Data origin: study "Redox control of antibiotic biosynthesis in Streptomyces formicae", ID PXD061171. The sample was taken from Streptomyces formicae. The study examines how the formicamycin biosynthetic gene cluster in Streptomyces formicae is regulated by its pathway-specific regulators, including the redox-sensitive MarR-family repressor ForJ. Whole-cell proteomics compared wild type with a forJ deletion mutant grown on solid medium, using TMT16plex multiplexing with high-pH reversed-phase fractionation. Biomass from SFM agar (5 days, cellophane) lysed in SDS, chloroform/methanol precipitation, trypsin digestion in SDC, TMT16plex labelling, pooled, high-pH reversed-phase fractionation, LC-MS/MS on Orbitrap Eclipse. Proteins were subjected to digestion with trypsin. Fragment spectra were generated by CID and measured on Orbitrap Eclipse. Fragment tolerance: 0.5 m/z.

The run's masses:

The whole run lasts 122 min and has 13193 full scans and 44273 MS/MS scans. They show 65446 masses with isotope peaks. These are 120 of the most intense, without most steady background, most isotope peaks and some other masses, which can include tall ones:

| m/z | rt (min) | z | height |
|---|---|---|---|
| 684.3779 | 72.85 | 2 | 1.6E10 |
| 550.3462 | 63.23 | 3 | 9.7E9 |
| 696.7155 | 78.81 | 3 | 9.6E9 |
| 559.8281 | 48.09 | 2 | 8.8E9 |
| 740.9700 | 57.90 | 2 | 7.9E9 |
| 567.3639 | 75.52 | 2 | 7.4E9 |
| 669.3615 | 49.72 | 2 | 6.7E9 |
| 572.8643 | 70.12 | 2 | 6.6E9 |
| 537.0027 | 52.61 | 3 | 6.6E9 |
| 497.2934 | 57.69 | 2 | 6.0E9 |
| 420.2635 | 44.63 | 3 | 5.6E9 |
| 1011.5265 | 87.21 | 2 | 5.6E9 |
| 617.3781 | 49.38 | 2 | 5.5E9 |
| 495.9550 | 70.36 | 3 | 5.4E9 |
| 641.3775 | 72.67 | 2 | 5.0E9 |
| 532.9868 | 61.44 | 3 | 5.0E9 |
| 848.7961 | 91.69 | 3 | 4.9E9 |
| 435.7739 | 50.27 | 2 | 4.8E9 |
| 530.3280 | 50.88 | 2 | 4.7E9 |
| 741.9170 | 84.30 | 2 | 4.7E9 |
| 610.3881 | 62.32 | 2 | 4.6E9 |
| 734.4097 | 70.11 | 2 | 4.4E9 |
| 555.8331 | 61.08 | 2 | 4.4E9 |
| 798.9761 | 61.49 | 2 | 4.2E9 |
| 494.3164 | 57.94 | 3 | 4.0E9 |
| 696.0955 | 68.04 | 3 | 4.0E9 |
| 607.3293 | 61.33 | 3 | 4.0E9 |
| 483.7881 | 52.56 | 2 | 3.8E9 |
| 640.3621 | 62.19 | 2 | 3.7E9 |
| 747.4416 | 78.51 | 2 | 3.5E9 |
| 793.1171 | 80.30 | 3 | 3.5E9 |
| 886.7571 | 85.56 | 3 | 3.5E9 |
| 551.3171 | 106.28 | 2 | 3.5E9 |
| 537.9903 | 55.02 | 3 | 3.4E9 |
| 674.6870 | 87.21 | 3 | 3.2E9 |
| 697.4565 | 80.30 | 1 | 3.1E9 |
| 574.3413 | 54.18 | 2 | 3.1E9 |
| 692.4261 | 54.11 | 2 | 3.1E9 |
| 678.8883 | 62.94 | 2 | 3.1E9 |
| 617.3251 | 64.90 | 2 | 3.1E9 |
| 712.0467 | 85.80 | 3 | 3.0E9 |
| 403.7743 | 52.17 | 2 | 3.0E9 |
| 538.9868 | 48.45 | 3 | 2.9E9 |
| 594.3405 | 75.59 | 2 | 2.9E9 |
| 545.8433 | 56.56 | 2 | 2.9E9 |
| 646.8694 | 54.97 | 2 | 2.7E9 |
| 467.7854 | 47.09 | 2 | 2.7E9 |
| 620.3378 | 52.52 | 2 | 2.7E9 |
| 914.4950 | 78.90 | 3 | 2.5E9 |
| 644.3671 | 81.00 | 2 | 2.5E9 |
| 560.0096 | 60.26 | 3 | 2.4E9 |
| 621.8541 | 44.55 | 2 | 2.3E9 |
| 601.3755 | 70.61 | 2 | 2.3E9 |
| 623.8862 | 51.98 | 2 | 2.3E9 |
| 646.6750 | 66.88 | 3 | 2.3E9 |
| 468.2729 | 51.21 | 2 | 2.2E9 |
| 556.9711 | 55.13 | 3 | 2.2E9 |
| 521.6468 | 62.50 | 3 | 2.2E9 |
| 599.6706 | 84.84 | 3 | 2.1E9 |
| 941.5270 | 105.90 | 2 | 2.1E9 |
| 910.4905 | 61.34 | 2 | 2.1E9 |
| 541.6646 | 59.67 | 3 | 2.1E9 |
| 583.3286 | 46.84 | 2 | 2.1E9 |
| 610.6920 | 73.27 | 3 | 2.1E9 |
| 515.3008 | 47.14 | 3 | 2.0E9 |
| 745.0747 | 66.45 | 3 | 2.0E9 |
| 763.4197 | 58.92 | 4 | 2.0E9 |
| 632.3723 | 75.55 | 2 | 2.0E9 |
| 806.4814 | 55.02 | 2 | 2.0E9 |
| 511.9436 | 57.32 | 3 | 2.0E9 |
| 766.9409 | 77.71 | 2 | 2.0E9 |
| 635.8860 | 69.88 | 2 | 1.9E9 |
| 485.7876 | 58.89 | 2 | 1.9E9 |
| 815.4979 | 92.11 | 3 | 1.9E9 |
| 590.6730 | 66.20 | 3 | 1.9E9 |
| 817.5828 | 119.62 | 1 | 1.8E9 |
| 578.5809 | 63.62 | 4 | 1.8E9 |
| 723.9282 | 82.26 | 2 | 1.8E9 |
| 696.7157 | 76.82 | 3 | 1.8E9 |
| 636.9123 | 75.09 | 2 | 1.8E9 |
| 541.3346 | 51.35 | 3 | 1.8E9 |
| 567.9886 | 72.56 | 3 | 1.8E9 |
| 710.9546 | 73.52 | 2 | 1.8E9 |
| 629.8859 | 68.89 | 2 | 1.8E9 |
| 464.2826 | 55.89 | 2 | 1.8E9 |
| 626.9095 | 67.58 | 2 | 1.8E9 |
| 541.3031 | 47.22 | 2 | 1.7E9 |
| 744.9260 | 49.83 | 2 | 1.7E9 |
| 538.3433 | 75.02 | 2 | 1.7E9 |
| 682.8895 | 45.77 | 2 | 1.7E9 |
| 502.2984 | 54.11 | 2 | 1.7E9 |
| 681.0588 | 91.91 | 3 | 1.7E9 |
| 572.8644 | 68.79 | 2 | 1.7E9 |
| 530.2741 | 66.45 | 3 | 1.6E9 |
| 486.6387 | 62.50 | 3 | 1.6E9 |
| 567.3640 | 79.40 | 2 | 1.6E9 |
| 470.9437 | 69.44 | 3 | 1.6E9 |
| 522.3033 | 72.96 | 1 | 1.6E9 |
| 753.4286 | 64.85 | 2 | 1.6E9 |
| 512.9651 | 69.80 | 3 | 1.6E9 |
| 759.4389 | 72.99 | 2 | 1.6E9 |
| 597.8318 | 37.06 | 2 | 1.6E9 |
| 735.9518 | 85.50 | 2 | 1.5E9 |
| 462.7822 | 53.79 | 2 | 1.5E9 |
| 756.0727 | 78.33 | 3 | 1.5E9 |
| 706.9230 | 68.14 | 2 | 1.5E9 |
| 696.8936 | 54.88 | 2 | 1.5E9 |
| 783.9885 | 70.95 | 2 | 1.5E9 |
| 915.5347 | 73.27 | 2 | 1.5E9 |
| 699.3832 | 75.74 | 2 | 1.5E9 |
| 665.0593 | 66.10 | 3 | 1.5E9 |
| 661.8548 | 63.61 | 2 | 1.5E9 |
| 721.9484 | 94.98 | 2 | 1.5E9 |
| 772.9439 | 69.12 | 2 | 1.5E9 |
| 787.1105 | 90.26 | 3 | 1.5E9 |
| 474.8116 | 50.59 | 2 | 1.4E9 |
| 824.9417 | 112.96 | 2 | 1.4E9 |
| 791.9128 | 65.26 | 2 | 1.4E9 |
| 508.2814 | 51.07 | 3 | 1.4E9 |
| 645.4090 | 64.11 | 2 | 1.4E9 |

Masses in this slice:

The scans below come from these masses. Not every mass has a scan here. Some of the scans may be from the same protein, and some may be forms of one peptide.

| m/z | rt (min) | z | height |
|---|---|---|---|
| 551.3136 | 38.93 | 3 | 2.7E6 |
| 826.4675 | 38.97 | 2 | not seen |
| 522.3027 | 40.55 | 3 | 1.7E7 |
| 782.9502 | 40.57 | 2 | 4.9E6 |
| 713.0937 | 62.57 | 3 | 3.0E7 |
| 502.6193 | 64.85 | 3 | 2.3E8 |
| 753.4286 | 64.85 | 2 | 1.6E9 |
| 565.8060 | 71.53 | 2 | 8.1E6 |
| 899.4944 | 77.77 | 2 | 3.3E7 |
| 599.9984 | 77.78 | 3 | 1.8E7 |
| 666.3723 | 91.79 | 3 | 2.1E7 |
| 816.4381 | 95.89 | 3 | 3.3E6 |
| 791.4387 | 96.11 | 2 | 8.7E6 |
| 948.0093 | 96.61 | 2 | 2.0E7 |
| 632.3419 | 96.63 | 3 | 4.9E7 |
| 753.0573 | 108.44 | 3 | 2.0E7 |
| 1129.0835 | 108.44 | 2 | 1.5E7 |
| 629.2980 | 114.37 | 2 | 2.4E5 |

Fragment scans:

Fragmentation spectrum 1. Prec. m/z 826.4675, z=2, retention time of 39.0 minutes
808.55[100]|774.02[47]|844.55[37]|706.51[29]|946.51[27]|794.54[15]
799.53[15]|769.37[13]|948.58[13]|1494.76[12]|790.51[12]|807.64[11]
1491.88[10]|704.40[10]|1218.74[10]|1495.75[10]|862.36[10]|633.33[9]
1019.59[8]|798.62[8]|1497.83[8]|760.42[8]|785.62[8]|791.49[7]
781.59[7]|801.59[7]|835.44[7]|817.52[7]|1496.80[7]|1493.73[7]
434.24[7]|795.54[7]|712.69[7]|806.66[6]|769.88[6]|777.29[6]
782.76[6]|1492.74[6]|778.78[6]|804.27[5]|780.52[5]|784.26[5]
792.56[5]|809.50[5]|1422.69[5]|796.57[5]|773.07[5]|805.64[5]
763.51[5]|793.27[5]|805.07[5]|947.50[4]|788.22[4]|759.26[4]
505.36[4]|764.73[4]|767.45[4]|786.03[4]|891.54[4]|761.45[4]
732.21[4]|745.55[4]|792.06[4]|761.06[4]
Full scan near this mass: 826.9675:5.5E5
Annotation: b1 at 434.24, b2 at 505.36, b3 at 633.33, b4 at 704.40, y4 at 706.51, y5-NH3 at 760.42, b5 at 761.45, b11(2+) at 774.02, a6 at 790.51, y7 at 891.54, b8 at 946.51, b8 M+1 at 947.50, y8 at 948.58, y9 at 1019.59, y11 at 1218.74
ID: [+304.2071]-EAQAGGGAPAK[+304.2071]S
Certainty: 99%

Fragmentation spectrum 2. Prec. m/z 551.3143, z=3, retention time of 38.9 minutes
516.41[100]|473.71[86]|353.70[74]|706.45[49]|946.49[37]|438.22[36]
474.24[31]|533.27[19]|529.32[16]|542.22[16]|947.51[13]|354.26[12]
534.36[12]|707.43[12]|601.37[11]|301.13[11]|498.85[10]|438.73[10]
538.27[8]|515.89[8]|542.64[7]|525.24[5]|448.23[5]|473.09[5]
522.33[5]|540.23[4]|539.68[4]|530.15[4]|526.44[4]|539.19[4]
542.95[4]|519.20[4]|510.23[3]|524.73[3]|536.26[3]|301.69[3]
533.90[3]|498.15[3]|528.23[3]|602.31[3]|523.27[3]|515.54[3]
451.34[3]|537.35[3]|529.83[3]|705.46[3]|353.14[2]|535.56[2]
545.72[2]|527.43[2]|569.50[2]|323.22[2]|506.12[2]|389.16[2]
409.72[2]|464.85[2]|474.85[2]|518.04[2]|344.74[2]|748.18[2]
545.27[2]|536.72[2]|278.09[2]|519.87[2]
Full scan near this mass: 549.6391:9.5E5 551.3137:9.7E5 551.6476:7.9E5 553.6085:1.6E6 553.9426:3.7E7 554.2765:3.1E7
Annotation: y4(2+) at 353.70, b7(2+) at 438.22, b8(2+) at 473.71, y2 at 538.27, y2 M+1 at 539.19, y4 at 706.45, y4 M+1 at 707.43, b8 at 946.49, b8 M+1 at 947.51
ID: [+304.2071]-EAQAGGGAPAK[+304.2071]S
Certainty: 60%

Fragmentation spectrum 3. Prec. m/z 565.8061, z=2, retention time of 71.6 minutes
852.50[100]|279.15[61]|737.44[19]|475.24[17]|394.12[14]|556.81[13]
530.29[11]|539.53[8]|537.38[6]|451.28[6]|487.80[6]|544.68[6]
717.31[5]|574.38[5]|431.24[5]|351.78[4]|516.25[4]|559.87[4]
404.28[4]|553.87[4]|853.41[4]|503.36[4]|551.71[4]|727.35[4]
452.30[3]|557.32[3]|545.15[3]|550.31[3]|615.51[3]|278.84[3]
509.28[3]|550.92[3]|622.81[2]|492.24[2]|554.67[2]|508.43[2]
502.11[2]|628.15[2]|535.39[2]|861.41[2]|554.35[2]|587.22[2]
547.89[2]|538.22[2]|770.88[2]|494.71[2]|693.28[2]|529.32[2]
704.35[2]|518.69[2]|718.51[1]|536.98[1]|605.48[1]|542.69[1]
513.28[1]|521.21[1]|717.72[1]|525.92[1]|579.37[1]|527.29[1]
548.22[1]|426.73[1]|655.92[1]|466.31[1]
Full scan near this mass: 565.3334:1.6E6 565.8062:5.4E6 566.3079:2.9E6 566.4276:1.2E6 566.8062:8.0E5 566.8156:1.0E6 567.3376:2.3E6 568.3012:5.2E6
Annotation: y2 at 279.15, y3 at 394.12, b1 at 404.28, a2 at 475.24, b2 at 503.36, precursor-H2O(2+) at 556.81, b3 at 574.38, y6 at 727.35, b4 at 737.44, b5 at 852.50, b5 M+1 at 853.41
ID: [+304.2071]-VVAYDPY
Certainty: 98%

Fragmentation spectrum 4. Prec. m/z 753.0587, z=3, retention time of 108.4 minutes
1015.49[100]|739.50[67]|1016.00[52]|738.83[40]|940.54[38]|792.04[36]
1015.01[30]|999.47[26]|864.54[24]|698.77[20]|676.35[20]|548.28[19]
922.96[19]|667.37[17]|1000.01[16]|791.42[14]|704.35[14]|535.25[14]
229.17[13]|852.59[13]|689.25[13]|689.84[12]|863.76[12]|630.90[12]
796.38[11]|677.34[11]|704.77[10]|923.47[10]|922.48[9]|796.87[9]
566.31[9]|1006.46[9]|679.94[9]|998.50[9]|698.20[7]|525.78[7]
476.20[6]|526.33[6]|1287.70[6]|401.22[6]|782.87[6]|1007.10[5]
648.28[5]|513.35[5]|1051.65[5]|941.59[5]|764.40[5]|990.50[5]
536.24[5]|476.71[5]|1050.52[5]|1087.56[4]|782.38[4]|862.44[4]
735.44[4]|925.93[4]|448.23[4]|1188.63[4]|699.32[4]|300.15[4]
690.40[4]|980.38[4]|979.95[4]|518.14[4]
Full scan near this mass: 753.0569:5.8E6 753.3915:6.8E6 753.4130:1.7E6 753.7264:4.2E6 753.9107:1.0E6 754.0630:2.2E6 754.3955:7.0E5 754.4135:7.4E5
Annotation: y2 at 229.17, y3 at 300.15, y5 at 513.35, y6 at 676.35, y6 M+1 at 677.34, b10(2+) at 698.77, b11-H2O(2+) at 738.83, b12-H2O(2+) at 782.38, b12(2+) at 791.42, b5 at 852.59, y8 at 862.44, b14(2+) at 922.96, a6 at 923.47, b16(2+) at 1015.49, b7 at 1050.52
ID: [+304.2071]-GVFEDVVDETVSYVNAPL
Certainty: 90%

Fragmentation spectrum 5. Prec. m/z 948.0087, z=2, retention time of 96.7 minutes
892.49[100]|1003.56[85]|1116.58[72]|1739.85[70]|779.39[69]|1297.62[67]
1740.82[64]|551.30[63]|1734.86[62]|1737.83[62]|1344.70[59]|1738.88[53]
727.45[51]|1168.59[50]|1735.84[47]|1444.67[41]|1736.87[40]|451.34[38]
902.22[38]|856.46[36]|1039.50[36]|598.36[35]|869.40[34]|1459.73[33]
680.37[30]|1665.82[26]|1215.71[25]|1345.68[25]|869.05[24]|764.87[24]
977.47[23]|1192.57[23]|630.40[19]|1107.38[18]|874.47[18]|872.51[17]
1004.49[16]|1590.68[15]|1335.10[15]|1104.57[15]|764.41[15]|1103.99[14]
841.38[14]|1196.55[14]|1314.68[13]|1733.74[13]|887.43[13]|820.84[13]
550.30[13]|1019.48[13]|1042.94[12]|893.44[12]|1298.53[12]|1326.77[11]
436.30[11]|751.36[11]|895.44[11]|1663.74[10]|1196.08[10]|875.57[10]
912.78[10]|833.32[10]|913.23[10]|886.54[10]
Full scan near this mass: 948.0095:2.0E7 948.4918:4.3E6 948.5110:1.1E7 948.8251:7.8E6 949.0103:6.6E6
Annotation: b1 at 436.30, y1 at 451.34, b2 at 551.30, y2 at 598.36, b3 at 680.37, y3 at 727.45, a4 at 751.36, b4 at 779.39, y4 at 856.46, b5-H2O at 874.47, b5-H2O M+1 at 875.57, b5 at 892.49, b5 M+1 at 893.44, y5 at 1003.56, y5 M+1 at 1004.49, b6 at 1039.50, y6 at 1116.58, b7 at 1168.59, y7 at 1215.71, b8 at 1297.62, b8 M+1 at 1298.53, y8-H2O at 1326.77, y8 at 1344.70, y8 M+1 at 1345.68, b9 at 1444.67, y9 at 1459.73
ID: [+304.2071]-MDEVIFEEFK[+304.2071]
Certainty: 99%

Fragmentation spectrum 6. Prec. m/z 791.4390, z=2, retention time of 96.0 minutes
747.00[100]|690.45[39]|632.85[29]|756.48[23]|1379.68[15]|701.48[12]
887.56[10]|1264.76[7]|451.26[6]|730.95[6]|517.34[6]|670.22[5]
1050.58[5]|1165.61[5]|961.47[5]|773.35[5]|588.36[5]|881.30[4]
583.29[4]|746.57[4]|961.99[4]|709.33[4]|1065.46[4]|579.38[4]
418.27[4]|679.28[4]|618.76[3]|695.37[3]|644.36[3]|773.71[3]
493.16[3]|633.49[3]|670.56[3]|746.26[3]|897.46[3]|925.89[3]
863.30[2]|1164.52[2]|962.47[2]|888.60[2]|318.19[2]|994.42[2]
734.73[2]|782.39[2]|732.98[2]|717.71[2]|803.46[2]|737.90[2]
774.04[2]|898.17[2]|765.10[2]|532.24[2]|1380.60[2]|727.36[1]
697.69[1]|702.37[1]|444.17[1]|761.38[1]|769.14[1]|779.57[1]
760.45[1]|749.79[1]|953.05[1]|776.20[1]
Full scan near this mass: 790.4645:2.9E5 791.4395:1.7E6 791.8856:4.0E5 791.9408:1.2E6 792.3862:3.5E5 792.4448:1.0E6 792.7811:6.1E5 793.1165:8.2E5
Annotation: y3 at 318.19, b1 at 418.27, b2 at 517.34, y5 at 532.24, b3 at 588.36, y6 at 695.37, b4 at 701.48, b4 M+1 at 702.37, precursor-H2O(2+) at 782.39, y8-H2O at 863.30, y8 at 881.30, b6 at 887.56, b6 M+1 at 888.60, y9 at 994.42, b7 at 1050.58, y10 at 1065.46, y11 at 1164.52, b8 at 1165.61, b9 at 1264.76, b10 at 1379.68, b10 M+1 at 1380.60
ID: [+304.2071]-IVAIGEYDVDLA
Certainty: 99%

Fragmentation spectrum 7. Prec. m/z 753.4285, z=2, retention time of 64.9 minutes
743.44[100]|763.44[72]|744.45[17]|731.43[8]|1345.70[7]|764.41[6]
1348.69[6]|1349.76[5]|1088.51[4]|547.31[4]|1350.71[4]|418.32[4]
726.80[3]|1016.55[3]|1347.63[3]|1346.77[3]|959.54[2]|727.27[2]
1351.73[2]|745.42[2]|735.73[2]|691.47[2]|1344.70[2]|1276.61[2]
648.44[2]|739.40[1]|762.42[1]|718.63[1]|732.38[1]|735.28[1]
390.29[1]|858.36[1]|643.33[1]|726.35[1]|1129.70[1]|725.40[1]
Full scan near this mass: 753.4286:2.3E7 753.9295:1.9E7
Annotation: a1 at 390.29, b1 at 418.32, b2 at 547.31, b3 at 648.44, y7-H2O at 725.40, y7 at 743.44, b4 at 763.44, b4 M+1 at 764.41, y9 at 959.54, b7 at 1016.55, y10 at 1088.51, b8 at 1129.70
ID: [+304.2071]-LETDPGVLTTR
Certainty: 99%

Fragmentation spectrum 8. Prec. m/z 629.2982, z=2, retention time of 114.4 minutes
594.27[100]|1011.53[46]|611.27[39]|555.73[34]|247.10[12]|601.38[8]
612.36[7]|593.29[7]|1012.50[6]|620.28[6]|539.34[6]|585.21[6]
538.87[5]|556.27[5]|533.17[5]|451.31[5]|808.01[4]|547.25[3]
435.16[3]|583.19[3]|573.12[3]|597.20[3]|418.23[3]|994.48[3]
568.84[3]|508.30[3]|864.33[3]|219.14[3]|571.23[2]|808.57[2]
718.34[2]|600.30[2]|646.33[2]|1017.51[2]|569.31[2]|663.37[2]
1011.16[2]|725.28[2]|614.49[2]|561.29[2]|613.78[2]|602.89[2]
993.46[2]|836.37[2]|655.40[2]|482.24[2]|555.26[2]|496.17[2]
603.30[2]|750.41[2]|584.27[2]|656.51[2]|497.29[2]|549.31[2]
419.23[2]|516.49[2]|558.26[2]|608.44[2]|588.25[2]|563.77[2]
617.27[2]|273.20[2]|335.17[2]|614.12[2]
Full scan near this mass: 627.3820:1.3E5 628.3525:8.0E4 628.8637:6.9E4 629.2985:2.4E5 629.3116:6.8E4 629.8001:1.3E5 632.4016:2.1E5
Annotation: nothing assigned
ID: unassigned

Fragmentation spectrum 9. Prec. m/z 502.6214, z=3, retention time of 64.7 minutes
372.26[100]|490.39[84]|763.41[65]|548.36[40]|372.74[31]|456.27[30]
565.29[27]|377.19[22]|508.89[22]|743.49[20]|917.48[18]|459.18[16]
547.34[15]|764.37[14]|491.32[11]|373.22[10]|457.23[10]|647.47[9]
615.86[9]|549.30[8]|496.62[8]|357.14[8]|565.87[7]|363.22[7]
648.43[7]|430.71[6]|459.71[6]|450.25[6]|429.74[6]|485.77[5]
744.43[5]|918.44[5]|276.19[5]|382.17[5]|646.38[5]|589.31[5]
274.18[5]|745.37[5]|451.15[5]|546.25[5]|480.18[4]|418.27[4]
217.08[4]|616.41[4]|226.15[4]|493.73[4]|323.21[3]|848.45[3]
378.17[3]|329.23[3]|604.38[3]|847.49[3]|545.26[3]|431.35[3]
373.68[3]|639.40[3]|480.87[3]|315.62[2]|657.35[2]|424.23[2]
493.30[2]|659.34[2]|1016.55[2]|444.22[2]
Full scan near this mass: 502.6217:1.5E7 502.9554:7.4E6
The same neutral mass as scan 7, in a different charge state and at about the same time. Shared peaks include scan 7's b1, b2, b4, b7 and y7.
Annotation: y2 at 276.19, y7(2+) at 372.26, y3 at 377.19, y3 M+1 at 378.17, b1 at 418.27, y8(2+) at 429.74, b5(2+) at 430.71, b6(2+) at 459.18, y4 at 490.39, y4 M+1 at 491.32, precursor-H2O(3+) at 496.62, b7(2+) at 508.89, b2 at 547.34, b8(2+) at 565.29, y5 at 589.31, b9(2+) at 615.86, y6 at 646.38, y7 at 743.49, y7 M+1 at 744.43, b4 at 763.41, b4 M+1 at 764.37, b6 at 917.48, b6 M+1 at 918.44, b7 at 1016.55
ID: [+304.2071]-LETDPGVLTTR
Certainty: 99%

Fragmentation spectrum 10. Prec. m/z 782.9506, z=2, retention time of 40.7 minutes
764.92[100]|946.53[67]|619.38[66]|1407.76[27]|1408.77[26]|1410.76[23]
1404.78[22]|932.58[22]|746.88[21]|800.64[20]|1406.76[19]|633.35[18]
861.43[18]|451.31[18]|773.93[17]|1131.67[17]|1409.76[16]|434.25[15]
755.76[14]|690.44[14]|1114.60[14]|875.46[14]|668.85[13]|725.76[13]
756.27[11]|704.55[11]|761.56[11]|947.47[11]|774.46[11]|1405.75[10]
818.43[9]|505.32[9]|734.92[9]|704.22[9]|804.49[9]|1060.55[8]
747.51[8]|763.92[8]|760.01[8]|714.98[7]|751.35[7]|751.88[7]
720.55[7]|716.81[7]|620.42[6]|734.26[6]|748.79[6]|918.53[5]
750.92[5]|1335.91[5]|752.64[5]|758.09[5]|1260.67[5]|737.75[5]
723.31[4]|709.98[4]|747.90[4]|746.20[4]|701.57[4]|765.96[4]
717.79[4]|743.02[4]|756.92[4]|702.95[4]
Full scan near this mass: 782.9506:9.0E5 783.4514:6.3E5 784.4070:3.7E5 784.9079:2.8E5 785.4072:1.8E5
Against scan 1, this peptide measures about 87.03 Da lighter. Recurring here: that scan's b1, b2, b3 and b8. Shifted by that mass: scan 1's y4 to 619.38 (y3 here), y7 to 804.49 (y6 here), y8 to 861.43 (y7 here), y9 to 932.58 (y8 here), y11 to 1131.67 (y10 here).
Annotation: b1 at 434.25, y1 at 451.31, b2 at 505.32, y3 at 619.38, y3 M+1 at 620.42, b3 at 633.35, y4 at 690.44, y5 at 747.51, precursor-H2O(2+) at 773.93, y6 at 804.49, b6 at 818.43, y7 at 861.43, b7 at 875.46, a8 at 918.53, y8 at 932.58, b8 at 946.53, b8 M+1 at 947.47, y9 at 1060.55, b10 at 1114.60, y10 at 1131.67
ID: [+304.2071]-EAQAGGGAPAK[+304.2071]
Certainty: 99%

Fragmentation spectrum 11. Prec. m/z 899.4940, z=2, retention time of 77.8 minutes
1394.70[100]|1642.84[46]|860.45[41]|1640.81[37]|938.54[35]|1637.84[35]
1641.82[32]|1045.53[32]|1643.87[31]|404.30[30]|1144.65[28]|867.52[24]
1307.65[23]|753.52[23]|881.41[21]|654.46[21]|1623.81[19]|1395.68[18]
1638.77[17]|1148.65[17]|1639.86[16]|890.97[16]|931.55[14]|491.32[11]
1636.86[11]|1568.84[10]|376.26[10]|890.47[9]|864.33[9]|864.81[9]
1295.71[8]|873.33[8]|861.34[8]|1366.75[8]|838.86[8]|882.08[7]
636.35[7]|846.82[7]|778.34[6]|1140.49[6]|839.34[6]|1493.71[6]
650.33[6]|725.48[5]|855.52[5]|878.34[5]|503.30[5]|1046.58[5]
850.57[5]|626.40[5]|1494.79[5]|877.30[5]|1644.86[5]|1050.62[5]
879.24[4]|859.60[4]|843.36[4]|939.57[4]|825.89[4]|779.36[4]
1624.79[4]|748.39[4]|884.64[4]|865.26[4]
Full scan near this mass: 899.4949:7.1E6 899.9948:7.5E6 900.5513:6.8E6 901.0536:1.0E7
Annotation: a1 at 376.26, b1 at 404.30, b2 at 491.32, y4 at 503.30, a3 at 626.40, b3-H2O at 636.35, y5 at 650.33, b3 or y11(2+) at 654.46, a4 at 725.48, b4 at 753.52, y7-NH3 at 843.36, b5-NH3 at 850.57, y7 at 860.45, y7 M+1 at 861.34, b5 at 867.52, precursor-H2O(2+) at 890.47, y8 at 931.55, b6 at 938.54, b6 M+1 at 939.57, y9 at 1045.53, y9 M+1 at 1046.58, y10 at 1144.65, b8 at 1148.65, b9 at 1295.71, y11 at 1307.65, b10 at 1366.75, y12 at 1394.70, y12 M+1 at 1395.68, b11 at 1494.79, b12 at 1623.81, b12 M+1 at 1624.79
ID: [+304.2071]-VSYVNAPLFAQER
Certainty: 99%

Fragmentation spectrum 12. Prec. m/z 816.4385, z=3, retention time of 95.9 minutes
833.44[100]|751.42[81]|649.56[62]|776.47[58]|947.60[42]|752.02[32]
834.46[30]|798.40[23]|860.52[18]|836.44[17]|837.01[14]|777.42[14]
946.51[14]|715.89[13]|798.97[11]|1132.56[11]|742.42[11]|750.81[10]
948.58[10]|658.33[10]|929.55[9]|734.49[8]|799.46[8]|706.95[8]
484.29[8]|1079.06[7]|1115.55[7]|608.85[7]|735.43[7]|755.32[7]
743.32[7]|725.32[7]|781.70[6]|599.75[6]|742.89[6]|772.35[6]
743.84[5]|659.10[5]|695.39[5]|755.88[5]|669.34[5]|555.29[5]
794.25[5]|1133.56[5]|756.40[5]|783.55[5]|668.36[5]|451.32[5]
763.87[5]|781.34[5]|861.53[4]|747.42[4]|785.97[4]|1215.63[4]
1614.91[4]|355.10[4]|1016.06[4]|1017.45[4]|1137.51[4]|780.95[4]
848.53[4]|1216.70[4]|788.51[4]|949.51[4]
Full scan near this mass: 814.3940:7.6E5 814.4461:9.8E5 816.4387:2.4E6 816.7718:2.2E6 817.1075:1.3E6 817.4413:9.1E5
Annotation: b10-H2O(2+) at 649.56, b11-H2O(2+) at 706.95, b11(2+) at 715.89, b4 at 747.42, y14(2+) at 750.81, y6 at 776.47, y6 M+1 at 777.42, b13-H2O(2+) at 798.97, y7 at 833.44, y7 M+1 at 834.46, b14(2+) at 836.44, b5 at 860.52, b5 M+1 at 861.53, b6-H2O at 929.55, y8 at 946.51, b6 at 947.60, b6 M+1 at 948.58, y9 at 1017.45, y10 at 1132.56, y10 M+1 at 1133.56, b9 at 1216.70, b13 at 1614.91
ID: [+304.2071]-IAEELSPATVDALGPDFEIR
Certainty: 99%

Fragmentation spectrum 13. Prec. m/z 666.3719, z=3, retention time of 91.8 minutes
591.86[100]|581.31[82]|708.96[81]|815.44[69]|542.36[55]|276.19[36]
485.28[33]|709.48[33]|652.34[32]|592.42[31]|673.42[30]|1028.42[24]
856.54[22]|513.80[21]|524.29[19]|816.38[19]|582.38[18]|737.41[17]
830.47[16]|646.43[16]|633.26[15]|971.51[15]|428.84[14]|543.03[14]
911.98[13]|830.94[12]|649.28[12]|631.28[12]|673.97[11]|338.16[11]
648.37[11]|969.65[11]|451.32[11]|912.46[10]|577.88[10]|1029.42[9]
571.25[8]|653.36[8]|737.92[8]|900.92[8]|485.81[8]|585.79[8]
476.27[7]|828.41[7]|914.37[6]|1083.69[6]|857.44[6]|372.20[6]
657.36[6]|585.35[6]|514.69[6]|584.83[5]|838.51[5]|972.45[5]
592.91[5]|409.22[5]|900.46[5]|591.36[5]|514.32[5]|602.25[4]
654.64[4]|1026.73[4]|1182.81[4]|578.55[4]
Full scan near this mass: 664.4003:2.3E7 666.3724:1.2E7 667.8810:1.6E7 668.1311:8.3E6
Annotation: y2 at 338.16, y3 at 409.22, b5(2+) at 428.84, y4 at 524.29, b8(2+) at 542.36, y11(2+) at 571.25, y5 at 581.31, y5 M+1 at 582.38, b9(2+) at 591.86, b3 at 646.43, y6 at 652.34, y6 M+1 at 653.36, b10(2+) at 673.42, b11(2+) at 708.96, b12(2+) at 737.41, y7 at 815.44, y7 M+1 at 816.38, b14(2+) at 830.47, b5-H2O at 838.51, b5 at 856.54, b5 M+1 at 857.44, b15(2+) at 911.98, y8 at 914.37, b6 at 969.65, y9 at 971.51, y9 M+1 at 972.45, b7 at 1026.73, y10 at 1028.42, y10 M+1 at 1029.42, b8 at 1083.69, b9 at 1182.81
ID: [+304.2071]-LVEPLLGGVYAGDAYR
Certainty: 99%

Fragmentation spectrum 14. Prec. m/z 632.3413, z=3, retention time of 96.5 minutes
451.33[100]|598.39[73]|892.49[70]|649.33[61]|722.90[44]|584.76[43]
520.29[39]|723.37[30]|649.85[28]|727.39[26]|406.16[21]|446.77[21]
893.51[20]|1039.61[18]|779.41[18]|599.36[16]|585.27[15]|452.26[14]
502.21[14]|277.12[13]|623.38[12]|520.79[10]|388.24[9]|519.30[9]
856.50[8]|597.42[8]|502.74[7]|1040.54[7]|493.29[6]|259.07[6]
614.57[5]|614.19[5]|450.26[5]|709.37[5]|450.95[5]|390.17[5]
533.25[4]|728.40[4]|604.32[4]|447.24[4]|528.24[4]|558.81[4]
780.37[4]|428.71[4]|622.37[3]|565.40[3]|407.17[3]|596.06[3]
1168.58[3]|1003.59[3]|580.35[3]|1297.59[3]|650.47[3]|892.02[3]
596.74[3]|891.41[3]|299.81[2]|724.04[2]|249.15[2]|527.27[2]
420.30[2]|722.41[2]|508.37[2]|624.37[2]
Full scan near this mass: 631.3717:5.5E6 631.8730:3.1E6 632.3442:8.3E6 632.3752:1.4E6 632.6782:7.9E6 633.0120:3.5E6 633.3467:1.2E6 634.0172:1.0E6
The same neutral mass as scan 5, at another charge and at about the same time. Shared peaks include scan 5's b6, b7, b8, y1, y2, y3, y4 and y5.
Annotation: y2(2+) at 299.81, y4(2+) at 428.71, b5(2+) at 446.77, y1 at 451.33, y1 M+1 at 452.26, y5-H2O(2+) at 493.29, y5(2+) at 502.21, b6(2+) at 520.29, b2-H2O at 533.25, y6(2+) at 558.81, y2-H2O at 580.35, b7(2+) at 584.76, y2 at 598.39, y2 M+1 at 599.36, b8(2+) at 649.33, y3-H2O at 709.37, b9(2+) at 722.90, y3 at 727.39, y3 M+1 at 728.40, b4 at 779.41, b4 M+1 at 780.37, y4 at 856.50, b5 at 892.49, b5 M+1 at 893.51, y5 at 1003.59, b6 at 1039.61, b6 M+1 at 1040.54, b7 at 1168.58, b8 at 1297.59
ID: [+304.2071]-MDEVIFEEFK[+304.2071]
Certainty: 98%

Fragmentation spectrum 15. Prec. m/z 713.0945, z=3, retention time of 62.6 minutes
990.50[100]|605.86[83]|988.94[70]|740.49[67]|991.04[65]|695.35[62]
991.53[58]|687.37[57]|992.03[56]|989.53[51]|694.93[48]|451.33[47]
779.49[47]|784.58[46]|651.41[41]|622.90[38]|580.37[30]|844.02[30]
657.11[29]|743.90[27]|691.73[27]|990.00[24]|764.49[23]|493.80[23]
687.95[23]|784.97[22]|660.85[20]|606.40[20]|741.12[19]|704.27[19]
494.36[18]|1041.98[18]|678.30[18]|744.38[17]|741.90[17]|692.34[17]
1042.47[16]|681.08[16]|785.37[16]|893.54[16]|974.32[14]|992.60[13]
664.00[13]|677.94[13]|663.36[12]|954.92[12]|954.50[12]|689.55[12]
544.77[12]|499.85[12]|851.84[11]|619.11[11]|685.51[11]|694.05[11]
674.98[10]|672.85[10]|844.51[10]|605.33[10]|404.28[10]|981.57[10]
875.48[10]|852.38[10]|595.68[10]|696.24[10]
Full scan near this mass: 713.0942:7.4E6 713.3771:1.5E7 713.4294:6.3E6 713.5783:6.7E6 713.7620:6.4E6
Annotation: y1 at 451.33, b3(2+) at 494.36, y2 at 580.37, b6(2+) at 622.90, y3 at 651.41, b7(2+) at 687.37, b8(2+) at 743.90, y4 at 764.49, b9(2+) at 779.49, b10(2+) at 844.02, y5 at 893.54
ID: [+304.2071]-SK[+304.2071]YTGVELAEK[+304.2071]
Certainty: 99%

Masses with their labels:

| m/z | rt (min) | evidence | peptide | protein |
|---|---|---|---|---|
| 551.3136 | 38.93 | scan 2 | [+304.2071]-EAQAGGGAPAK[+304.2071]S (uncertain) | rho, if the peptide is right |
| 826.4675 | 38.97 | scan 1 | [+304.2071]-EAQAGGGAPAK[+304.2071]S | rho |
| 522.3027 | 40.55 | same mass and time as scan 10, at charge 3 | [+304.2071]-EAQAGGGAPAK[+304.2071] | rho |
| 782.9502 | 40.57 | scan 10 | [+304.2071]-EAQAGGGAPAK[+304.2071] | rho |
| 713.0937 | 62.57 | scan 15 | [+304.2071]-SK[+304.2071]YTGVELAEK[+304.2071] | D-3-phosphoglycerate dehydrogenase (A0A291QGG2) |
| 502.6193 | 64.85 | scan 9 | [+304.2071]-LETDPGVLTTR | rho |
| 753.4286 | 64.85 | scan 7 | [+304.2071]-LETDPGVLTTR | rho |
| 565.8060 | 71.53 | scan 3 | [+304.2071]-VVAYDPY | D-3-phosphoglycerate dehydrogenase (A0A291QGG2) |
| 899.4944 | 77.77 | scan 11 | [+304.2071]-VSYVNAPLFAQER | D-3-phosphoglycerate dehydrogenase (A0A291QGG2) |
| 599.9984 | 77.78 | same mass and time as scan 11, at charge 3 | [+304.2071]-VSYVNAPLFAQER | D-3-phosphoglycerate dehydrogenase (A0A291QGG2) |
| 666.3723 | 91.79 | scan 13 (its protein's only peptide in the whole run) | [+304.2071]-LVEPLLGGVYAGDAYR | hemG (rests on one peptide) |
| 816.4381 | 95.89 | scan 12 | [+304.2071]-IAEELSPATVDALGPDFEIR | D-3-phosphoglycerate dehydrogenase (A0A291QGG2) |
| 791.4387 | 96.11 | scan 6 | [+304.2071]-IVAIGEYDVDLA | D-3-phosphoglycerate dehydrogenase (A0A291QGG2) |
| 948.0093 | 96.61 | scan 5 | [+304.2071]-MDEVIFEEFK[+304.2071] | rho |
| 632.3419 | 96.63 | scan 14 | [+304.2071]-MDEVIFEEFK[+304.2071] | rho |
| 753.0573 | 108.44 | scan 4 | [+304.2071]-GVFEDVVDETVSYVNAPL | D-3-phosphoglycerate dehydrogenase (A0A291QGG2) |
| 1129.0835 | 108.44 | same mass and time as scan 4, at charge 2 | [+304.2071]-GVFEDVVDETVSYVNAPL | D-3-phosphoglycerate dehydrogenase (A0A291QGG2) |
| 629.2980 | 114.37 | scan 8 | unknown | - |

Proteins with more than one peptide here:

- Scans 1, 5, 7, 9, 10 and 14: 4 peptides of Transcription termination factor Rho (rho, A0A291QGB5). These scans cover residues 73-84, 400-410 and 577-586 of its 678 residues. Scan 2 may belong here too.
- Scans 3, 4, 6, 11, 12 and 15: 6 peptides of D-3-phosphoglycerate dehydrogenase (KY5_5674, A0A291QGG2). These scans cover residues 13-32, 137-147, 172-178, 376-398 and 444-455 of its 534 residues.